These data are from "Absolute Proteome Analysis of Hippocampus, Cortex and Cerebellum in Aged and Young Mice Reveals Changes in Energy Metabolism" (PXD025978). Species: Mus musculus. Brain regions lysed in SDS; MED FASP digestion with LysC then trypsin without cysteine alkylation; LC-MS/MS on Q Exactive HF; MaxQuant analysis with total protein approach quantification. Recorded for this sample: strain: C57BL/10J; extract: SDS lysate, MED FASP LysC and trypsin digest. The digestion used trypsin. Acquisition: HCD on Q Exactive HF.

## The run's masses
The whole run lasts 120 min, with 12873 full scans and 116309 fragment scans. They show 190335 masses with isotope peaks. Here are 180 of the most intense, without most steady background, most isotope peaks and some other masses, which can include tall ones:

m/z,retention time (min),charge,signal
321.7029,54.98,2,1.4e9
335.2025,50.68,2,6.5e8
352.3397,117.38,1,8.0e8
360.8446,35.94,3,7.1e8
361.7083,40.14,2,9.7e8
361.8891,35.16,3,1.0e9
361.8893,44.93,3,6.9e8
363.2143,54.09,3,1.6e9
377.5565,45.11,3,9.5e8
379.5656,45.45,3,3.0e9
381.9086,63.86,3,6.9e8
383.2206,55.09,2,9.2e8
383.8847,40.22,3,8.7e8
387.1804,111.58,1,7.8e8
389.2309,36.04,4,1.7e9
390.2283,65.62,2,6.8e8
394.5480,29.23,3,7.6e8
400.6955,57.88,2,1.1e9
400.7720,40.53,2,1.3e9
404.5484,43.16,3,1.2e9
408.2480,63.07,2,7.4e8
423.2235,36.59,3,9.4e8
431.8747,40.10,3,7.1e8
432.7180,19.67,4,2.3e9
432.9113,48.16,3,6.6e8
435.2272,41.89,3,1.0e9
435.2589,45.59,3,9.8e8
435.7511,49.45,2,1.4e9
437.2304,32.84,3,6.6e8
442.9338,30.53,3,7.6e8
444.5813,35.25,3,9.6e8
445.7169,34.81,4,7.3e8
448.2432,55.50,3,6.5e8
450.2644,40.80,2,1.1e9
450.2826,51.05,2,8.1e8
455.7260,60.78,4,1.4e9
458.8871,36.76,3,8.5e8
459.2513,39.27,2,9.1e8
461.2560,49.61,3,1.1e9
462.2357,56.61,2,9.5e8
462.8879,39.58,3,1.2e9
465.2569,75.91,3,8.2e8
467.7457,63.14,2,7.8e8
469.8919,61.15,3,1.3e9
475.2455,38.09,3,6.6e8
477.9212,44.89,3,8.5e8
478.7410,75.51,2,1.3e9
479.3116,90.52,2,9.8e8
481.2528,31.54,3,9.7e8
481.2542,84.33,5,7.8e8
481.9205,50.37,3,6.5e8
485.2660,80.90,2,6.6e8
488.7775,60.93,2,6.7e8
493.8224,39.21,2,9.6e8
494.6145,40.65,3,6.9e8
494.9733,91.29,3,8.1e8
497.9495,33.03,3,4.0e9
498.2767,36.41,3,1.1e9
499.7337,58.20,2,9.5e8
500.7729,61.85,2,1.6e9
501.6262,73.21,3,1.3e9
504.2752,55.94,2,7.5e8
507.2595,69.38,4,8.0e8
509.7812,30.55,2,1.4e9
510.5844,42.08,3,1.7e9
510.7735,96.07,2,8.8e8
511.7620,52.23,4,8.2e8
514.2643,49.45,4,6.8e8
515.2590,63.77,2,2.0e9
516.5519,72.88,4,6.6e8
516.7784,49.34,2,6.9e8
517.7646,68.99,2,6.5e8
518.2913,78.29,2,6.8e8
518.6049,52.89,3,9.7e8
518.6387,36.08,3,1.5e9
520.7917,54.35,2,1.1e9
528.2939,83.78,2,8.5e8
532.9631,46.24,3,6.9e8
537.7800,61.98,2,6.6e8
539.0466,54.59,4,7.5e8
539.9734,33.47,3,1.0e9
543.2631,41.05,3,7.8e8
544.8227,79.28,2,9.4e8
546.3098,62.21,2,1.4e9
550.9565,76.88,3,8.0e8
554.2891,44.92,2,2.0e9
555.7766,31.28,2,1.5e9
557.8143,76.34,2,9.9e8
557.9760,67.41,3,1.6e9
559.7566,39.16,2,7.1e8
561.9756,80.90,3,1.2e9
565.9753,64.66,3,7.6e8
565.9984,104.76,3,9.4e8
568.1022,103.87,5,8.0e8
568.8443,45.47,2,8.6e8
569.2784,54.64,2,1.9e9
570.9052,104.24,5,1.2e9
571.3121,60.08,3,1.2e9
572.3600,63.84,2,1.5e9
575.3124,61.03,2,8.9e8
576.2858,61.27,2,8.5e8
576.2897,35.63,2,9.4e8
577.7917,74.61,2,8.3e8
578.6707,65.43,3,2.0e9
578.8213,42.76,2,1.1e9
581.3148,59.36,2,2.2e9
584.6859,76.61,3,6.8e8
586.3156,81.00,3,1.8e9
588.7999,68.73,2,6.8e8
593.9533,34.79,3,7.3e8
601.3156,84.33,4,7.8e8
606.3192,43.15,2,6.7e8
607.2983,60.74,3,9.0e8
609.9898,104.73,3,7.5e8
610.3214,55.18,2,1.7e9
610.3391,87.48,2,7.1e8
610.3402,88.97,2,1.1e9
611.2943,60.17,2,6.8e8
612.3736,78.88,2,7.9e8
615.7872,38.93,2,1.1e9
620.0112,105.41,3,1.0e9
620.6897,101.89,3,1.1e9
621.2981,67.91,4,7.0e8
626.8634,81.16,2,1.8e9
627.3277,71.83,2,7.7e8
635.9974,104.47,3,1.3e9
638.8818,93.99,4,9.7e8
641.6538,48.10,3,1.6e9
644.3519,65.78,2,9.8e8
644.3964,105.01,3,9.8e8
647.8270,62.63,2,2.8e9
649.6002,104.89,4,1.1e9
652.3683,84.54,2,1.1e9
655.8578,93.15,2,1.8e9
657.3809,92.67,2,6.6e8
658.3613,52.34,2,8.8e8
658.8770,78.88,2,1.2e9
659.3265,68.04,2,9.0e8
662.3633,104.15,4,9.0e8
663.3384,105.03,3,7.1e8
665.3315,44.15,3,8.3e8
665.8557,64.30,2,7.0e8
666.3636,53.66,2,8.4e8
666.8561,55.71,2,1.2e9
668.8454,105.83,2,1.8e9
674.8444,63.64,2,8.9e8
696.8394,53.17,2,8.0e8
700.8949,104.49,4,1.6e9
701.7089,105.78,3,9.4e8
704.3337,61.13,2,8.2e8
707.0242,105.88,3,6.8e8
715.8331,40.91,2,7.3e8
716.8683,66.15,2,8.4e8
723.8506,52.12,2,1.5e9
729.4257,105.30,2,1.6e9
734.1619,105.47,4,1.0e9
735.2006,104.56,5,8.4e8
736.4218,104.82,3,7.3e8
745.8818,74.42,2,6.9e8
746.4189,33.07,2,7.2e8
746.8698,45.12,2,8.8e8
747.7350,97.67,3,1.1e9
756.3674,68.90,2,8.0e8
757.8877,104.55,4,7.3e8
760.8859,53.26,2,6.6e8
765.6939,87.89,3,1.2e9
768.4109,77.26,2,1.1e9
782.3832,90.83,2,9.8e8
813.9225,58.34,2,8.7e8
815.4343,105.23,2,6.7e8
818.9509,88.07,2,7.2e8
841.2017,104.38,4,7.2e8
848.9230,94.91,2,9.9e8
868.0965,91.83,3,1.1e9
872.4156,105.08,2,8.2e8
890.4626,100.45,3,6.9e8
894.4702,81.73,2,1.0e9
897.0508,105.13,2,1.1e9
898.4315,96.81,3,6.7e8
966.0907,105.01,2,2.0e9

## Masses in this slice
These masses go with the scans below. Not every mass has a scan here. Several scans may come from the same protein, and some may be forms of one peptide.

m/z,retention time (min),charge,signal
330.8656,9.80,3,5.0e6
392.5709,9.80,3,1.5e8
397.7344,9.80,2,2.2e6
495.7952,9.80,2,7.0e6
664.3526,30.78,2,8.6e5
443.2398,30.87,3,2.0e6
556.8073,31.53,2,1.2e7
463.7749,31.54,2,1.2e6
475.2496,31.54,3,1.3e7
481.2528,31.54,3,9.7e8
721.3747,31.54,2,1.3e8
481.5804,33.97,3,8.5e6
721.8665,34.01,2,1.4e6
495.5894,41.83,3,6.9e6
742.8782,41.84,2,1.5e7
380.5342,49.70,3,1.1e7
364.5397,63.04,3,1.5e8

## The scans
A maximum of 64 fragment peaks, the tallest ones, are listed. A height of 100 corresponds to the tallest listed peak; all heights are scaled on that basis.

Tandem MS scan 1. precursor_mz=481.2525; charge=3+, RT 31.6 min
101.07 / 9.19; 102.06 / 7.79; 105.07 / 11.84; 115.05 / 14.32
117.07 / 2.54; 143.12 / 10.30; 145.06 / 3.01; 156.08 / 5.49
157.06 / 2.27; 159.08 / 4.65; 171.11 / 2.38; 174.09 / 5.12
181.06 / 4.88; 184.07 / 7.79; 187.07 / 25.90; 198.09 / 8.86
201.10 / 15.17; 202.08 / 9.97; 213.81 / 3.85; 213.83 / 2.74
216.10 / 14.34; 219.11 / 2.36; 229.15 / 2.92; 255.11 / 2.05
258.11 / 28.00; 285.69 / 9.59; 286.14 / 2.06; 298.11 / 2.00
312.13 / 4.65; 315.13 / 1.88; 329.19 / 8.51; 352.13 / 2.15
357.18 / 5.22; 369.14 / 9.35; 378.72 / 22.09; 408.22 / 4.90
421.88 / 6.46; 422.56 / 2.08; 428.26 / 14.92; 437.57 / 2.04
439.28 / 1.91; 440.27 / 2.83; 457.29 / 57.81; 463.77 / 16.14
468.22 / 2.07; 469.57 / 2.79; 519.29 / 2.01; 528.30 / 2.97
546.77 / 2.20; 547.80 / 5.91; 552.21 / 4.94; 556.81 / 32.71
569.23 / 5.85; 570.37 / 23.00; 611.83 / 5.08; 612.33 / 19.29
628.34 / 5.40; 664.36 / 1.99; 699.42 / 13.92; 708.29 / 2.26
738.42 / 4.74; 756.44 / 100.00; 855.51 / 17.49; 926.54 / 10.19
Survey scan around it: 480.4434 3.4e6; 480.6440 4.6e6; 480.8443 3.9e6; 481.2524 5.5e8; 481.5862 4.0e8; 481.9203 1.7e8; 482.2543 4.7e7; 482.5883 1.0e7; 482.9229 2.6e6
Candidate: GGSQGEAVGELPRGK (very high)
Explained peaks: 101.07 is Imm-Q; 102.06 is Imm-E; 115.05 is b2; 117.07 is int. GS-CO; 143.12 is int. AV-CO; 145.06 is int. GS; 159.08 is int. GE-CO; 171.11 is int. AV; 174.09 is a3; 184.07 is b3-H2O; 187.07 is int. GE; 198.09 is int. SQ-H2O; 202.08 is b3; 216.10 is int. SQ; 229.15 is y4 2+; 258.11 is int. GEA; 285.69 is y5 2+; 286.14 is int. VGE; 312.13 is b4-H2O; 315.13 is int. QGE; 357.18 is int. GEAV; 378.72 is y7 2+; 428.26 is y8 2+; 439.28 is y4-H2O; 457.29 is y4; 463.77 is y9 2+; 519.29 is y10-H2O 2+; 528.30 is y10 2+; 547.80 is y11-H2O 2+; 556.81 is y11 2+; 569.23 is b7-H2O; 570.37 is y5; 611.83 is y12-H2O 2+; 612.33 is y12-NH3 2+; 664.36 is y13 2+; 699.42 is y6; 738.42 is y7-H2O; 756.44 is y7; 855.51 is y8; 926.54 is y9

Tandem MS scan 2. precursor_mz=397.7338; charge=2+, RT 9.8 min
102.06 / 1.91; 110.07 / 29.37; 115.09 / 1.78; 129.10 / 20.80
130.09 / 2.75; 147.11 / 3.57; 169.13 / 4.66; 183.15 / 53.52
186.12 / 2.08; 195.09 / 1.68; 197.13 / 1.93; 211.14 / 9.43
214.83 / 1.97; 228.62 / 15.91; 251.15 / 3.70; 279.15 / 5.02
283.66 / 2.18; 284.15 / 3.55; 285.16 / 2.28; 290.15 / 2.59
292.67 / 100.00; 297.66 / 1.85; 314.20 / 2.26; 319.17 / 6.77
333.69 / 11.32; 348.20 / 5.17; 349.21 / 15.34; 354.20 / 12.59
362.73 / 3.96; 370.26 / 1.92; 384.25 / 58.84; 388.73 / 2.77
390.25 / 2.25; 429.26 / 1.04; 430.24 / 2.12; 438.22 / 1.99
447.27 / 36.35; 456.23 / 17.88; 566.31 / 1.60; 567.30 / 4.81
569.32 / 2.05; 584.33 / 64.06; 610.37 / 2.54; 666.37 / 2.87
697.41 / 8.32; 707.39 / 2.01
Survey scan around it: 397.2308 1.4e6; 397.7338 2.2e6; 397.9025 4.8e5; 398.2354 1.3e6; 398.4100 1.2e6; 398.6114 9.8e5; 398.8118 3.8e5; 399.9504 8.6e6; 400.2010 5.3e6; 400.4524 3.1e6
Candidate: PIHGSRK (high)
Explained peaks: 110.07 is Imm-H; 129.10 is y1-H2O; 130.09 is y1-NH3; 147.11 is y1; 183.15 is a2; 195.09 is int. HG; 211.14 is b2; 251.15 is int. IH; 283.66 is y5-H2O 2+; 284.15 is y5-NH3 2+; 292.67 is y5 2+; 348.20 is b3; 349.21 is y6 2+; 388.73 is p-H2O 2+; 390.25 is y3; 429.26 is y4-H2O; 430.24 is y4-NH3; 438.22 is int. HGSR; 447.27 is y4; 566.31 is y5-H2O; 567.30 is y5-NH3; 584.33 is y5; 697.41 is y6

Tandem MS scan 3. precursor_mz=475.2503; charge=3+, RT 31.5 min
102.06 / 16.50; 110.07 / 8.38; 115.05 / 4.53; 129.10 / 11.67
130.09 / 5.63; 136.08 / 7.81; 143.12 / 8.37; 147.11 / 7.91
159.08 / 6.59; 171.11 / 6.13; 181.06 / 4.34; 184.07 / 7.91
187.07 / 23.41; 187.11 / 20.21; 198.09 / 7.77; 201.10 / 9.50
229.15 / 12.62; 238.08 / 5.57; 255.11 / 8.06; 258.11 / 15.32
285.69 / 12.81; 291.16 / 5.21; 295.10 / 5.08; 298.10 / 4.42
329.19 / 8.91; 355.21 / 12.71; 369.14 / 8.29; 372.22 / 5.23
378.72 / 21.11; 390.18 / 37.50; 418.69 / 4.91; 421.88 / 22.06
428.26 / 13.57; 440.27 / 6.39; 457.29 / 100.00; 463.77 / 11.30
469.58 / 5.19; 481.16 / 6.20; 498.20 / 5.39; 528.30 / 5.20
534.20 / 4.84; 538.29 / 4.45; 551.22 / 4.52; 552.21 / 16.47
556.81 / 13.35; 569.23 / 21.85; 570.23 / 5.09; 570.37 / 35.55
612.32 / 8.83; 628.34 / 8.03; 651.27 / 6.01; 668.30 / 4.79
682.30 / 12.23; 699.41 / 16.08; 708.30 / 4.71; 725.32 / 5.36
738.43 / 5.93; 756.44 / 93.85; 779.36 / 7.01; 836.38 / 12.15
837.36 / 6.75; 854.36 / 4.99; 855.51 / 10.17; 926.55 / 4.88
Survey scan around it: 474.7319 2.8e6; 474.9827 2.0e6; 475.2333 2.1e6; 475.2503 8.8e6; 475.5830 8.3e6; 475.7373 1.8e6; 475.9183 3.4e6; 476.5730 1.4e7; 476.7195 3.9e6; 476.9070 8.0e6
Relative to scan 1, this peptide measures about 18.01 Da lighter. Shared peaks include that scan's y7, y7 2+, y8, y8 2+, y9, y9 2+, y10 2+ and y11 2+. Shifted by that mass: scan 1's b3 to 184.07.
Candidate: GGS(-h2o)QGEAVGELPRGK (high)
Explained peaks: 102.06 is Imm-E; 115.05 is b2; 129.10 is y1-H2O; 130.09 is y1-NH3; 143.12 is int. AV-CO; 147.11 is y1; 159.08 is int. GE-CO; 171.11 is int. AV; 184.07 is b3; 187.07 is int. GE; 187.11 is y2-NH3; 198.09 is int. S(-h2o)Q; 229.15 is y4 2+; 255.11 is int. GS(-h2o)Q; 258.11 is int. GEA; 285.69 is y5 2+; 295.10 is b4-NH3; 378.72 is y7 2+; 428.26 is y8 2+; 457.29 is y4; 463.77 is y9 2+; 469.58 is p-NH3 3+; 481.16 is b6-NH3; 498.20 is b6; 528.30 is y10 2+; 551.22 is b7-H2O; 552.21 is b7-NH3; 556.81 is y11 2+; 569.23 is b7; 570.37 is y5; 612.32 is y12-NH3 2+; 651.27 is b8-NH3; 668.30 is b8; 699.41 is y6; 708.30 is b9-NH3; 725.32 is b9; 738.43 is y7-H2O; 756.44 is y7; 854.36 is b10; 855.51 is y8; 926.55 is y9

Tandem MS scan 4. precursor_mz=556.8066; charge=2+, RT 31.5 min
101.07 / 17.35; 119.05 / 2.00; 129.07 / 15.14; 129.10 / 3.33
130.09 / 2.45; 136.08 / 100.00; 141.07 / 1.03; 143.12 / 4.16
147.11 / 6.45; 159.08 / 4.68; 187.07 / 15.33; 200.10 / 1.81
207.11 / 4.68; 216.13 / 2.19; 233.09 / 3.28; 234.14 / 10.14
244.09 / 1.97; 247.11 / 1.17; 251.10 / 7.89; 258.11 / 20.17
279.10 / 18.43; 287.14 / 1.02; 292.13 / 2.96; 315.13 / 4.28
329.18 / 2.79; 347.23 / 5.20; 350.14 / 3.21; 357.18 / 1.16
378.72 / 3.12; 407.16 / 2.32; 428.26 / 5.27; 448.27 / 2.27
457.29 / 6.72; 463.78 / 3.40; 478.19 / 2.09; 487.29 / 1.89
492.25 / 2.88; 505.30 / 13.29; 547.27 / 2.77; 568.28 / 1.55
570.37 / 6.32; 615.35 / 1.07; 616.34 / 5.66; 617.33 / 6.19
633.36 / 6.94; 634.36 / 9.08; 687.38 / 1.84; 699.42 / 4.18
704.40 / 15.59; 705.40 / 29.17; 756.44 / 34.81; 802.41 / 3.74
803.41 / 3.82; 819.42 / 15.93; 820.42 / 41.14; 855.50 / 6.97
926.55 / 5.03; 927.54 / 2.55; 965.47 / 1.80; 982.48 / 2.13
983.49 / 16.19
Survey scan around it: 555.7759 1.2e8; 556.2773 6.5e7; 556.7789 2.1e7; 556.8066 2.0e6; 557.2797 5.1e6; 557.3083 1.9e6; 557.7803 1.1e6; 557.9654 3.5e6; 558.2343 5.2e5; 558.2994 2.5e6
Compared with scan 1, the neutral mass is about 329.14 Da lighter. The two peak together, so the shorter may have broken off the longer in the ion source. Recurring here: that scan's y5, y6, y7, y7 2+, y8, y8 2+, y9 and y9 2+.
Candidate: GEAVGELPRGK (very high)
Explained peaks: 129.10 is y1-H2O; 130.09 is y1-NH3; 147.11 is y1; 159.08 is a2; 187.07 is b2; 258.11 is b3; 329.18 is a4; 357.18 is b4; 378.72 is y7 2+; 428.26 is y8 2+; 457.29 is y4; 463.78 is y9 2+; 570.37 is y5; 699.42 is y6; 756.44 is y7; 855.50 is y8; 926.55 is y9

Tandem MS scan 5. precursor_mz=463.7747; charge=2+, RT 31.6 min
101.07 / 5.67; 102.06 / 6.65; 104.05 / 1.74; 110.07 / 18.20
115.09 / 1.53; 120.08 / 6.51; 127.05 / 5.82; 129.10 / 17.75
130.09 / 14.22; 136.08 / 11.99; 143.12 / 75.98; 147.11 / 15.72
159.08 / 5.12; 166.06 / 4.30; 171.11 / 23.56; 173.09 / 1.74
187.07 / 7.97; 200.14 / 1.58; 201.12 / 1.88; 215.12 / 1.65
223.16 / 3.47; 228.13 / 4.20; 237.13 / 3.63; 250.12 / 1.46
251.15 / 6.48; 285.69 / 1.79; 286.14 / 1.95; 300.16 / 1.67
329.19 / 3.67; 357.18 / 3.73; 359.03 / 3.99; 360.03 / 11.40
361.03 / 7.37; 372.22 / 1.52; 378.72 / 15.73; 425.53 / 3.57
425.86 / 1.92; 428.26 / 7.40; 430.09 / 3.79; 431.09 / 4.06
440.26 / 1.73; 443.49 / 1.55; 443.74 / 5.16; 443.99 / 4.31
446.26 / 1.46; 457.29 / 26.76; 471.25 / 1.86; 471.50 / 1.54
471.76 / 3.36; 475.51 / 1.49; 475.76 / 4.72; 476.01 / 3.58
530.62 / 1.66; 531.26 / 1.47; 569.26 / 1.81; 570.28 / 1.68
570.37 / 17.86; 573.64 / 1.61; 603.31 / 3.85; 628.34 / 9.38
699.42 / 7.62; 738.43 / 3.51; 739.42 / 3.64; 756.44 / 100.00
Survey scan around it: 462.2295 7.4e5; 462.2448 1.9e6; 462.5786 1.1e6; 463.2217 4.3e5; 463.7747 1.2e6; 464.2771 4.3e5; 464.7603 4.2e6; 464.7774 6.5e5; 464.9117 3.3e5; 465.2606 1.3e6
Against scan 4, this peptide measures about 186.06 Da lighter. The two peak together, so the shorter may have broken off the longer in the ion source. Shared peaks include scan 4's y1, y4, y5, y6, y7, y7 2+ and y8 2+. Shifted by that mass: scan 4's b4 to 171.11 (b2 here).
Candidate: AVGELPRGK (very high)
Explained peaks: 102.06 is Imm-E; 129.10 is y1-H2O; 130.09 is y1-NH3; 143.12 is a2; 147.11 is y1; 159.08 is int. GE-CO; 171.11 is b2; 187.07 is int. GE; 200.14 is a3; 228.13 is b3; 285.69 is y5 2+; 286.14 is int. VGE; 300.16 is int. GEL; 357.18 is b4; 378.72 is y7 2+; 428.26 is y8 2+; 440.26 is y4-NH3; 457.29 is y4; 570.37 is y5; 699.42 is y6; 738.43 is y7-H2O; 739.42 is y7-NH3; 756.44 is y7

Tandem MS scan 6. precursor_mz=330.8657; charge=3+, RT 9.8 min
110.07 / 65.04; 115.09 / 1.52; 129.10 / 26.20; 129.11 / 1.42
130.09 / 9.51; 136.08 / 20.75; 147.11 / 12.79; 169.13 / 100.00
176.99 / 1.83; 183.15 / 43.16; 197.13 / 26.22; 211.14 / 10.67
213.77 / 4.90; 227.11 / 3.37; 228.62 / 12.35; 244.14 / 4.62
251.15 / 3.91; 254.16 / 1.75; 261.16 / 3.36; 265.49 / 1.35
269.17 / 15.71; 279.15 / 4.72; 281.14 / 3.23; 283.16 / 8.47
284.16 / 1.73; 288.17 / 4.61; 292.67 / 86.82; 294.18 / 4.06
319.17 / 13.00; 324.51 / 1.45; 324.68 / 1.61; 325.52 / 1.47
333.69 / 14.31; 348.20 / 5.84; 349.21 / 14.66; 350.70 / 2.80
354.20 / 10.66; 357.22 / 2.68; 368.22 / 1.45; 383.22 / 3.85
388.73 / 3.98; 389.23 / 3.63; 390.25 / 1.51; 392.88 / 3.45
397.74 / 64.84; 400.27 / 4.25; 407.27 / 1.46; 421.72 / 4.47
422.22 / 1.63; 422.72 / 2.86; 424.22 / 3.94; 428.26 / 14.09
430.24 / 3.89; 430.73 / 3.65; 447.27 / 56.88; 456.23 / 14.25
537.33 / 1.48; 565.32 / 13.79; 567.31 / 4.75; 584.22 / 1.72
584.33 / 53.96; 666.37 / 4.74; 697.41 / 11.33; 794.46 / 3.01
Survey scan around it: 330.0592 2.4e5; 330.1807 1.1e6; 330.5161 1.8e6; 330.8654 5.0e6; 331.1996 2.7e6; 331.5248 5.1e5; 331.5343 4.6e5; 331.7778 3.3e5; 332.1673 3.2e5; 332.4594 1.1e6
Relative to scan 2, the neutral mass is about 196.12 Da heavier. The two peak together, so the shorter may have broken off the longer in the ion source. Recurring here: scan 2's y1, y3, y4, y5, y5 2+, y6 and y6 2+. Shifted by that mass: scan 2's b2 to 407.27 (b4 here).
Candidate: PVPIHGSRK (very high)
Explained peaks: 110.07 is Imm-H; 129.10 is y1-H2O; 129.11 is Imm-R; 130.09 is y1-NH3; 147.11 is y1; 169.13 is a2; 183.15 is int. PI-CO; 197.13 is b2; 211.14 is int. PI; 251.15 is int. IH; 265.49 is y7 3+; 284.16 is y5-NH3 2+; 292.67 is y5 2+; 294.18 is b3; 348.20 is int. PIH; 349.21 is y6 2+; 388.73 is y7-H2O 2+; 390.25 is y3; 397.74 is y7 2+; 407.27 is b4; 430.24 is y4-NH3; 447.27 is y4; 567.31 is y5-NH3; 584.33 is y5; 697.41 is y6; 794.46 is y7

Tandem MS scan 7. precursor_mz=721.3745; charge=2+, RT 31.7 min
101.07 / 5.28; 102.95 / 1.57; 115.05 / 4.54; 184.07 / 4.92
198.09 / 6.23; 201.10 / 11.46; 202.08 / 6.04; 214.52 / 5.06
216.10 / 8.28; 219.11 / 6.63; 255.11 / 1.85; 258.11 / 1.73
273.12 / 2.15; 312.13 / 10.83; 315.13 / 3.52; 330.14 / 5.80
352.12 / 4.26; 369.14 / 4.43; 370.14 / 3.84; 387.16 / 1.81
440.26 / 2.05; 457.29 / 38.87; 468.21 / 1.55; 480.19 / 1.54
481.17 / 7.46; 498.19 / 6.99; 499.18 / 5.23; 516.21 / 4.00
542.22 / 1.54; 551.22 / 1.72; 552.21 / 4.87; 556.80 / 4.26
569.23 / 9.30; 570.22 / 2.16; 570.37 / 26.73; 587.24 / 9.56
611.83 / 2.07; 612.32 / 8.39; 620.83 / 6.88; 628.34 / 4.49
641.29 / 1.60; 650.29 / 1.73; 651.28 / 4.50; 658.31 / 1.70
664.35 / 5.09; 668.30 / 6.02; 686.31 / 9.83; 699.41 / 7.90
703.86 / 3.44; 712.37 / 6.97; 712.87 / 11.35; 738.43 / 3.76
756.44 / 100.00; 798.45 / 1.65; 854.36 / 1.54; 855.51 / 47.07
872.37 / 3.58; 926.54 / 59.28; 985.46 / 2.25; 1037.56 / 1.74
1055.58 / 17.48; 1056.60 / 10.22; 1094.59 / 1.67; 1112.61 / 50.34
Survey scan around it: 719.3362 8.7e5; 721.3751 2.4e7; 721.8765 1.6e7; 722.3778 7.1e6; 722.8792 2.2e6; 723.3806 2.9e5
Same neutral mass as scan 1, at another charge and at about the same time. Recurring here: that scan's y4, y5, y6, y7, y8, y9, y11 2+ and y13 2+.
Candidate: GGSQGEAVGELPRGK (very high)
Explained peaks: 101.07 is Imm-Q; 115.05 is b2; 184.07 is b3-H2O; 198.09 is int. SQ-H2O; 202.08 is b3; 216.10 is int. SQ; 255.11 is int. GSQ-H2O; 258.11 is int. GEA; 273.12 is int. GSQ; 312.13 is b4-H2O; 315.13 is int. QGE; 330.14 is b4; 370.14 is b5-NH3; 387.16 is b5; 440.26 is y4-NH3; 457.29 is y4; 498.19 is b6-H2O; 499.18 is b6-NH3; 516.21 is b6; 556.80 is y11 2+; 569.23 is b7-H2O; 570.22 is b7-NH3; 570.37 is y5; 587.24 is b7; 611.83 is y12-H2O 2+; 612.32 is y12-NH3 2+; 620.83 is y12 2+; 664.35 is y13 2+; 668.30 is b8-H2O; 686.31 is b8; 699.41 is y6; 712.37 is p-H2O 2+; 712.87 is p-NH3 2+; 738.43 is y7-H2O; 756.44 is y7; 854.36 is b10-H2O; 855.51 is y8; 872.37 is b10; 926.54 is y9; 985.46 is b11; 1037.56 is y10-H2O; 1055.58 is y10; 1094.59 is y11-H2O; 1112.61 is y11

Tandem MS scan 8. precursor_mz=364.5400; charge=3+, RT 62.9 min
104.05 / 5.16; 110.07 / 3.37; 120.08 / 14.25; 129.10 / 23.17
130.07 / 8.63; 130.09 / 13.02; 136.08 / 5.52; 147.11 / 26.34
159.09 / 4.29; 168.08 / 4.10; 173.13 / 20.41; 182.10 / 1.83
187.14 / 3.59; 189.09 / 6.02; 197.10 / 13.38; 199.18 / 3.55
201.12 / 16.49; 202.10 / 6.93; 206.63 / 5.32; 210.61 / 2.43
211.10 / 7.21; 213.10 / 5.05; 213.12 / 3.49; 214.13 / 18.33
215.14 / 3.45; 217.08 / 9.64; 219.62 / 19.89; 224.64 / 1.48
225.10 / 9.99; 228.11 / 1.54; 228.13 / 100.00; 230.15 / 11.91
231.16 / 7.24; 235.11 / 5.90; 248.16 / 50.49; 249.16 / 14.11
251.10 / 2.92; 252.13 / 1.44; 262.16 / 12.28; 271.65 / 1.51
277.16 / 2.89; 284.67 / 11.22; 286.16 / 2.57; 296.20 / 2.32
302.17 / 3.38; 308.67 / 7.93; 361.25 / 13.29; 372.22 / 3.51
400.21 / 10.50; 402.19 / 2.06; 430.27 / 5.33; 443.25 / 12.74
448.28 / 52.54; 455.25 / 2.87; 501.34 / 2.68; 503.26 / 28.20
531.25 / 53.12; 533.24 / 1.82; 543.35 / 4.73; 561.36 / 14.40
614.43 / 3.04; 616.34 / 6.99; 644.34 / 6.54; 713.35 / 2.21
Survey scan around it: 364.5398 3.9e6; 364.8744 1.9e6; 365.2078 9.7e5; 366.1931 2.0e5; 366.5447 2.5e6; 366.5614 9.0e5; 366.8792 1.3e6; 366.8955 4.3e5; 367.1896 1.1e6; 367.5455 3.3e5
Candidate: GRWMLSLTK (very high)
Explained peaks: 104.05 is Imm-M; 129.10 is y1-H2O; 130.09 is y1-NH3; 147.11 is y1; 159.09 is Imm-W; 173.13 is int. LS-CO; 187.14 is int. LT-CO; 197.10 is b2-NH3; 201.12 is int. LS; 214.13 is b2; 215.14 is int. LT; 224.64 is y4 2+; 230.15 is y2-H2O; 248.16 is y2; 302.17 is int. SLT; 361.25 is y3; 372.22 is a3; 400.21 is b3; 430.27 is y4-H2O; 448.28 is y4; 503.26 is a4; 531.25 is b4; 543.35 is y5-H2O; 561.36 is y5; 616.34 is a5; 644.34 is b5; 713.35 is b6-H2O

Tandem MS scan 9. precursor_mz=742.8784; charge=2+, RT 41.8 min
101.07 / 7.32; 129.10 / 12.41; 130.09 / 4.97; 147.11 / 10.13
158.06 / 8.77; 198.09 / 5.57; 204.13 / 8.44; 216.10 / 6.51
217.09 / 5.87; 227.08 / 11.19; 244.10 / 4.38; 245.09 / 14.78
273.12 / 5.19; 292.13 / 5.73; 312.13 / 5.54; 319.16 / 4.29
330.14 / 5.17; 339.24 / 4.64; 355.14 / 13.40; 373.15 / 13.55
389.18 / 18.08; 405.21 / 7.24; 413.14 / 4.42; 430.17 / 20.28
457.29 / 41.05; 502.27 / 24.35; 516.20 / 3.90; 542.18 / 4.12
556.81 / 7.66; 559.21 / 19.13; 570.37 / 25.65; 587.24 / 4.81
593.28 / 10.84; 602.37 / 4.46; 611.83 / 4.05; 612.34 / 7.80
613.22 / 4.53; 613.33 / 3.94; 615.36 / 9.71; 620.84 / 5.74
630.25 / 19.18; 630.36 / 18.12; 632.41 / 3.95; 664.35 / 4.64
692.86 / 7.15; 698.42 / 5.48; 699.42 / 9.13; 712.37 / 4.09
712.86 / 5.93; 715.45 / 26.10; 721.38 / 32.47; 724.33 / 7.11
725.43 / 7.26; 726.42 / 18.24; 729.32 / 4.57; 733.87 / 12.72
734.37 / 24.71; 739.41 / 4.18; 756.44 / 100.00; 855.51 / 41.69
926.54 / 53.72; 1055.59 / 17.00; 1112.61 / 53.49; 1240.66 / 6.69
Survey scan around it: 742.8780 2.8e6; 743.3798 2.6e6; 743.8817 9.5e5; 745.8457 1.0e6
Relative to scan 1, the neutral mass is about 43.01 Da heavier. The peaks in common include that scan's y4, y5, y7, y8, y9, y11 2+ and y13 2+. Moved by the same mass: scan 1's b2 to 158.06, b3 to 245.09.
Candidate: (carb)-GGSQGEAVGELPRGK (high)
Explained peaks: 101.07 is Imm-Q; 129.10 is y1-H2O; 130.09 is y1-NH3; 147.11 is y1; 158.06 is b2; 198.09 is int. SQ-H2O; 204.13 is y2; 216.10 is int. SQ; 217.09 is a3; 227.08 is b3-H2O; 245.09 is b3; 273.12 is int. GSQ; 330.14 is int. GSQG; 355.14 is b4-H2O; 373.15 is b4; 413.14 is b5-NH3; 430.17 is b5; 457.29 is y4; 542.18 is b6-NH3; 556.81 is y11 2+; 559.21 is b6; 570.37 is y5; 611.83 is y12-H2O 2+; 613.22 is b7-NH3; 620.84 is y12 2+; 630.25 is b7; 664.35 is y13 2+; 692.86 is y14 2+; 729.32 is b8; 733.87 is p-H2O 2+; 734.37 is p-NH3 2+; 739.41 is y7-NH3; 756.44 is y7; 855.51 is y8; 926.54 is y9; 1055.59 is y10; 1112.61 is y11; 1240.66 is y12

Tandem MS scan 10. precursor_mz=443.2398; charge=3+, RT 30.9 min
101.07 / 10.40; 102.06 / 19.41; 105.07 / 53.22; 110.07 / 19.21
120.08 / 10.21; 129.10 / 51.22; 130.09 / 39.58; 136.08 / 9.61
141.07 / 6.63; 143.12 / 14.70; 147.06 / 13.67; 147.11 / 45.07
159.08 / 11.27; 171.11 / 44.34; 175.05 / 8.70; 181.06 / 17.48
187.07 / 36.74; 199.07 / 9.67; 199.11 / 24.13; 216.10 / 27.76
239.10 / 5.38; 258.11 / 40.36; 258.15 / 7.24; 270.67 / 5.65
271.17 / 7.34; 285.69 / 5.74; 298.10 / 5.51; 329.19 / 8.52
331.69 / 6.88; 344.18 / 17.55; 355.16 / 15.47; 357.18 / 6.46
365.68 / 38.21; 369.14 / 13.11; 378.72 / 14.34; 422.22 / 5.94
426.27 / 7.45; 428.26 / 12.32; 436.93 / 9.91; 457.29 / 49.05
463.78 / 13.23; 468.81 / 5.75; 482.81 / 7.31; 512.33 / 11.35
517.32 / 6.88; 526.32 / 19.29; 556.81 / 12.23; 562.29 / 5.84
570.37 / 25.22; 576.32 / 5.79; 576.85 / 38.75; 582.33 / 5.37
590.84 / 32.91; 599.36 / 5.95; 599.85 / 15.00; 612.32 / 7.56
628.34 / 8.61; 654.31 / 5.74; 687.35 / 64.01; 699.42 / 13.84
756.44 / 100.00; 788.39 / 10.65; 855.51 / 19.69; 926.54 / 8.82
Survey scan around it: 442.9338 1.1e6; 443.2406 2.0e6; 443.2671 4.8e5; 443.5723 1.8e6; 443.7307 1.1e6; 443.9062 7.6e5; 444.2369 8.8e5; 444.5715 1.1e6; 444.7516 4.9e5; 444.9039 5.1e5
Relative to scan 7, this peptide measures about 114.04 Da lighter. Shared peaks include scan 7's y4, y5, y6, y7, y8, y9 and y11 2+. Moved by the same mass: that scan's b4 to 216.10 (b2 here).
Candidate: SQGEAVGELPRGK (very high)
Explained peaks: 101.07 is Imm-Q; 102.06 is Imm-E; 129.10 is y1-H2O; 130.09 is y1-NH3; 147.11 is y1; 199.07 is b2-NH3; 216.10 is b2; 258.11 is int. GEA; 285.69 is y5 2+; 357.18 is int. GEAV; 378.72 is y7 2+; 428.26 is y8 2+; 457.29 is y4; 463.78 is y9 2+; 556.81 is y11 2+; 570.37 is y5; 612.32 is y12-NH3 2+; 699.42 is y6; 756.44 is y7; 855.51 is y8; 926.54 is y9

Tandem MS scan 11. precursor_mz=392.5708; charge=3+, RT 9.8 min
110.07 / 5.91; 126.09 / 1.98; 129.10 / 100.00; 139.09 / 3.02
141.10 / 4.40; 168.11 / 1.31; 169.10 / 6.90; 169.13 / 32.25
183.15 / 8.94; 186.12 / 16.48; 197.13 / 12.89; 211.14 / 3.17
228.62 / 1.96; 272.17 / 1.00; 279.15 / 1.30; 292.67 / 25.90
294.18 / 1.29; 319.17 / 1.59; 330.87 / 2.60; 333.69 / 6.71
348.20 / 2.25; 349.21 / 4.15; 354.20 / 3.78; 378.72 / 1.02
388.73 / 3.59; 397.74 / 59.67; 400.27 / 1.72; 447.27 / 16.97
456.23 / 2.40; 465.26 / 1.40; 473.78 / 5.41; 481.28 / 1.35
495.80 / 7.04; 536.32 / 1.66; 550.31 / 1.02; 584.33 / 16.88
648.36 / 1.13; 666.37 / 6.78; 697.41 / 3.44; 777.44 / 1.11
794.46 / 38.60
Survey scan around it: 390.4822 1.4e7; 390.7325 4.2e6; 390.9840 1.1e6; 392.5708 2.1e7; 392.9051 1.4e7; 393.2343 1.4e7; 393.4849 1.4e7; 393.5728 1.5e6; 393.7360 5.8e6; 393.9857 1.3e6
Compared with scan 6, this peptide measures about 185.12 Da heavier. The peaks in common include scan 6's y4, y5, y5 2+, y6, y6 2+, y7 and y7 2+.
Candidate: GKPVPIHGSRK (very high)
Explained peaks: 110.07 is Imm-H; 129.10 is y1-H2O; 168.11 is b2-H2O; 169.10 is b2-NH3; 169.13 is int. PV-CO; 183.15 is int. PI-CO; 186.12 is b2; 197.13 is int. PV; 211.14 is int. PI; 292.67 is y5 2+; 294.18 is int. PVP; 330.87 is y9 3+; 348.20 is int. PIH; 349.21 is y6 2+; 388.73 is y7-H2O 2+; 397.74 is y7 2+; 447.27 is y4; 495.80 is y9 2+; 584.33 is y5; 648.36 is int. PIHGSR; 697.41 is y6; 777.44 is y7-NH3; 794.46 is y7

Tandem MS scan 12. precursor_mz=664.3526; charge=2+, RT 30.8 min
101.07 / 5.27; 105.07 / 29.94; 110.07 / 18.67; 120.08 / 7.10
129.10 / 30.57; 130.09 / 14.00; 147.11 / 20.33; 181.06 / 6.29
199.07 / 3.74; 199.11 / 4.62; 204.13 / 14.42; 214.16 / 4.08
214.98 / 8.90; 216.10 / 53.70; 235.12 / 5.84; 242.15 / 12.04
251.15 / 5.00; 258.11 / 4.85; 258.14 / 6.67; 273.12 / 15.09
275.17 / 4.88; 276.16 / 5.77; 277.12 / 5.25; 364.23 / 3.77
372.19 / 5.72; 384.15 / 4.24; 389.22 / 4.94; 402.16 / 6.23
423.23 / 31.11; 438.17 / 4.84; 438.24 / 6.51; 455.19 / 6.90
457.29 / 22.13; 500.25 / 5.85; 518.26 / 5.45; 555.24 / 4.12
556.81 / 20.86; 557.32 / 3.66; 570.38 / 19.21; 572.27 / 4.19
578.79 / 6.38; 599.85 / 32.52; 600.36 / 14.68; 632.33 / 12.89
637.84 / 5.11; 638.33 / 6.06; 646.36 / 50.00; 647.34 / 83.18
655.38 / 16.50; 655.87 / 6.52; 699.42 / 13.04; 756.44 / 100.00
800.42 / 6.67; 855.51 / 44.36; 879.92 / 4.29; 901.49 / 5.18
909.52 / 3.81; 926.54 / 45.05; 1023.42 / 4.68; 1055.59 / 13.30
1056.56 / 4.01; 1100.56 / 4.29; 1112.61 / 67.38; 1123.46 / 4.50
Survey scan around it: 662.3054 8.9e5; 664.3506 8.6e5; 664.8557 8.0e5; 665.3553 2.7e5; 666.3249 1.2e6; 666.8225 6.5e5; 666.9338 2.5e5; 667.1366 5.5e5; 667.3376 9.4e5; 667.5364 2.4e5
Same neutral mass as scan 10, at another charge and at about the same time. Recurring here: scan 10's y1, y4, y5, y6, y7, y8, y9 and y11 2+.
Candidate: SQGEAVGELPRGK (very high)
Explained peaks: 101.07 is Imm-Q; 129.10 is y1-H2O; 130.09 is y1-NH3; 147.11 is y1; 199.07 is b2-NH3; 204.13 is y2; 216.10 is b2; 258.11 is int. GEA; 273.12 is b3; 384.15 is b4-H2O; 402.16 is b4; 457.29 is y4; 555.24 is b6-NH3; 556.81 is y11 2+; 570.38 is y5; 572.27 is b6; 699.42 is y6; 756.44 is y7; 855.51 is y8; 909.52 is y9-NH3; 926.54 is y9; 1055.59 is y10; 1112.61 is y11

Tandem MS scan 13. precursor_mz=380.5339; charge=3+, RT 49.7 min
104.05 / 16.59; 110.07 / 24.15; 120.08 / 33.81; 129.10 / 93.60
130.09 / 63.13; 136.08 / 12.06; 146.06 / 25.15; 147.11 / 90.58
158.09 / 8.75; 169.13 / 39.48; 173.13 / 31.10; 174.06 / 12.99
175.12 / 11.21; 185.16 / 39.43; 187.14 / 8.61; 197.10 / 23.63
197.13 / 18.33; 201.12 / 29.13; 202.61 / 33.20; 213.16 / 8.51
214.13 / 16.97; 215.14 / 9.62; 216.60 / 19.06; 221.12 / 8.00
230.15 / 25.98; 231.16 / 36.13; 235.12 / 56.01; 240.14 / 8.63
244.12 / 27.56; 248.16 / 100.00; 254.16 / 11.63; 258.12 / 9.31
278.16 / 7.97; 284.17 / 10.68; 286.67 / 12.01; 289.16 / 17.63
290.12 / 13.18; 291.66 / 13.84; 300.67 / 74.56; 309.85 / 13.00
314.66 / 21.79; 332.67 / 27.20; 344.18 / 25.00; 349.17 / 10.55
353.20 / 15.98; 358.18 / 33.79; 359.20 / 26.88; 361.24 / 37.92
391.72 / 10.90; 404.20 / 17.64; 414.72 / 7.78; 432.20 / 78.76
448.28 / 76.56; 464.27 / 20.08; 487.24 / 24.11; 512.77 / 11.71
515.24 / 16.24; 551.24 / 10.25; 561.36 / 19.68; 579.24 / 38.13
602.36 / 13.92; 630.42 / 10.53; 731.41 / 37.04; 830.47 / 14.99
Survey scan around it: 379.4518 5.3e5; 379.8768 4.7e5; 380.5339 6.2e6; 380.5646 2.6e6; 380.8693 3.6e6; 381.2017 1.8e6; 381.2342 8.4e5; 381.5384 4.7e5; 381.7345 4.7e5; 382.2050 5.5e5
Against scan 8, this peptide measures about 47.98 Da heavier. Shared peaks include scan 8's b2, y1, y2, y3, y4 and y5. Shifted by that mass: scan 8's b4 to 579.24.
Candidate: GRW(diox)M(ox)LSLTK (high)
Explained peaks: 104.05 is Imm-M; 129.10 is y1-H2O; 130.09 is y1-NH3; 147.11 is y1; 197.10 is b2-NH3; 214.13 is b2; 216.60 is b3 2+; 230.15 is y2-H2O; 248.16 is y2; 290.12 is b4 2+; 359.20 is p-CH4SO 3+; 361.24 is y3; 404.20 is a3; 432.20 is b3; 448.28 is y4; 515.24 is b4-CH4SO; 551.24 is a4; 561.36 is y5; 579.24 is b4

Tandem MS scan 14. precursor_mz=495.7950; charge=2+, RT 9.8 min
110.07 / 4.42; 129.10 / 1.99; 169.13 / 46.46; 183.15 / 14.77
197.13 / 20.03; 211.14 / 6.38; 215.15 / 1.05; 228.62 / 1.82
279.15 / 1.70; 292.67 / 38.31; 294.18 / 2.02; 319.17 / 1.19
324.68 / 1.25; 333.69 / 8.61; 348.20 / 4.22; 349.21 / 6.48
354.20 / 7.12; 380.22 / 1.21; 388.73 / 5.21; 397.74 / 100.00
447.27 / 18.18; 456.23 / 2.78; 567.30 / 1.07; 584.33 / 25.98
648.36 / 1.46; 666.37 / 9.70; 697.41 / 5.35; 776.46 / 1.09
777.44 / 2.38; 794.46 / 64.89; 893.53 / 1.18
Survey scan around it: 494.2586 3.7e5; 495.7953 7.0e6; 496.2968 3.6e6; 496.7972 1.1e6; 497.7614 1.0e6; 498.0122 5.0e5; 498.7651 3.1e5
The same neutral mass as scan 6, in a different charge state and at about the same time. The peaks in common include that scan's b3, y4, y5, y5 2+, y6, y6 2+, y7 and y7 2+.
Candidate: PVPIHGSRK (very high)
Explained peaks: 110.07 is Imm-H; 129.10 is y1-H2O; 169.13 is a2; 183.15 is int. PI-CO; 197.13 is b2; 211.14 is int. PI; 292.67 is y5 2+; 294.18 is b3; 348.20 is int. PIH; 349.21 is y6 2+; 388.73 is y7-H2O 2+; 397.74 is y7 2+; 447.27 is y4; 567.30 is y5-NH3; 584.33 is y5; 648.36 is int. PIHGSR; 697.41 is y6; 776.46 is y7-H2O; 777.44 is y7-NH3; 794.46 is y7; 893.53 is y8

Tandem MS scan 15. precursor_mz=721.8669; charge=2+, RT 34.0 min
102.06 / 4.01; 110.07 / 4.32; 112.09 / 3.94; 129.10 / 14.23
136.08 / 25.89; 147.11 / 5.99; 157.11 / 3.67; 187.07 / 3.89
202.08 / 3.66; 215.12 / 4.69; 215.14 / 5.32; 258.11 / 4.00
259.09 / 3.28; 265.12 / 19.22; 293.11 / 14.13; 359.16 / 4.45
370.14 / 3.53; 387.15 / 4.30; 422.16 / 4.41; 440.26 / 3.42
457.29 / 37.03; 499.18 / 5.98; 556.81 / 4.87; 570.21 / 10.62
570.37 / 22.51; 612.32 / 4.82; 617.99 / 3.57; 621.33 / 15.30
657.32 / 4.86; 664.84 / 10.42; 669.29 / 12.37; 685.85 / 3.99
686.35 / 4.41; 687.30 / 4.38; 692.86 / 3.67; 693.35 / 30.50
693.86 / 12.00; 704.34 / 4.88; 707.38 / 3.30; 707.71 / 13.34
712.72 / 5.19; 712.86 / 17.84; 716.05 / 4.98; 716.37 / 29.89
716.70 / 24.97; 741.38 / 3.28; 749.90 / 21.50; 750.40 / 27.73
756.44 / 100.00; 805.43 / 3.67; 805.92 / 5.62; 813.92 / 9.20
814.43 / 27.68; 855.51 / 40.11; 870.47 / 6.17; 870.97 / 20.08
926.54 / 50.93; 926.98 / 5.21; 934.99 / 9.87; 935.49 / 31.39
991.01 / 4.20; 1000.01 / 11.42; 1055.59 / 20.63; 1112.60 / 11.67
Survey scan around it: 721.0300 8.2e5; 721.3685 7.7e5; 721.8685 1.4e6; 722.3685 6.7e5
Relative to scan 1, this peptide measures about 0.98 Da heavier. Shared peaks include that scan's b3, y4, y5, y7, y8, y9 and y11 2+. Shifted by that mass, divided by the ion's charge: that scan's y13 2+ to 664.84.
Candidate: GGSQ(deam)GEAVGELPRGK (very high)
Explained peaks: 102.06 is Imm-E; 112.09 is Imm-R-NH3; 129.10 is y1-H2O; 147.11 is y1; 187.07 is int. Q(deam)G; 202.08 is b3; 258.11 is int. GEA; 370.14 is b5-H2O; 387.15 is int. Q(deam)GEA; 440.26 is y4-NH3; 457.29 is y4; 499.18 is b6-H2O; 556.81 is y11 2+; 570.21 is b7-H2O; 570.37 is y5; 612.32 is y12-H2O 2+; 621.33 is y12 2+; 664.84 is y13 2+; 669.29 is b8-H2O; 687.30 is b8; 693.35 is y14 2+; 712.86 is p-H2O 2+; 756.44 is y7; 855.51 is y8; 926.54 is y9; 1055.59 is y10; 1112.60 is y11

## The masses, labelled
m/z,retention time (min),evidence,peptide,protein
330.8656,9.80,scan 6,PVPIHGSRK,Cnp
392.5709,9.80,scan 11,GKPVPIHGSRK,Cnp
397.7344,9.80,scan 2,PIHGSRK,Cnp
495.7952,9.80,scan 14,PVPIHGSRK,Cnp
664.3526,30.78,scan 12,SQGEAVGELPRGK,Cnp
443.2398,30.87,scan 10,SQGEAVGELPRGK,Cnp
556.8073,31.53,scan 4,GEAVGELPRGK,Cnp
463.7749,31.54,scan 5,AVGELPRGK,Cnp
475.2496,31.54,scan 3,GGS(-h2o)QGEAVGELPRGK,Cnp
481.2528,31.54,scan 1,GGSQGEAVGELPRGK,Cnp
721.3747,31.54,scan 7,GGSQGEAVGELPRGK,Cnp
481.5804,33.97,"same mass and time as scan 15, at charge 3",GGSQ(deam)GEAVGELPRGK,Cnp
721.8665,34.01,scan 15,GGSQ(deam)GEAVGELPRGK,Cnp
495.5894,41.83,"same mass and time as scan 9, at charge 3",(carb)-GGSQGEAVGELPRGK,Cnp
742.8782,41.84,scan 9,(carb)-GGSQGEAVGELPRGK,Cnp
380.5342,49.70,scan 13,GRW(diox)M(ox)LSLTK,Cnp
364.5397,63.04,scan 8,GRWMLSLTK,Cnp

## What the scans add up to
- Scans 1, 2, 3, 4, 5, 6, 7, 8, 9, 10, 11, 12, 13, 14 and 15: 8 peptides of 2',3'-cyclic-nucleotide 3'-phosphodiesterase (Cnp, P16330). These scans cover residues 356-370, 377-385 and 400-410 of its 420 residues.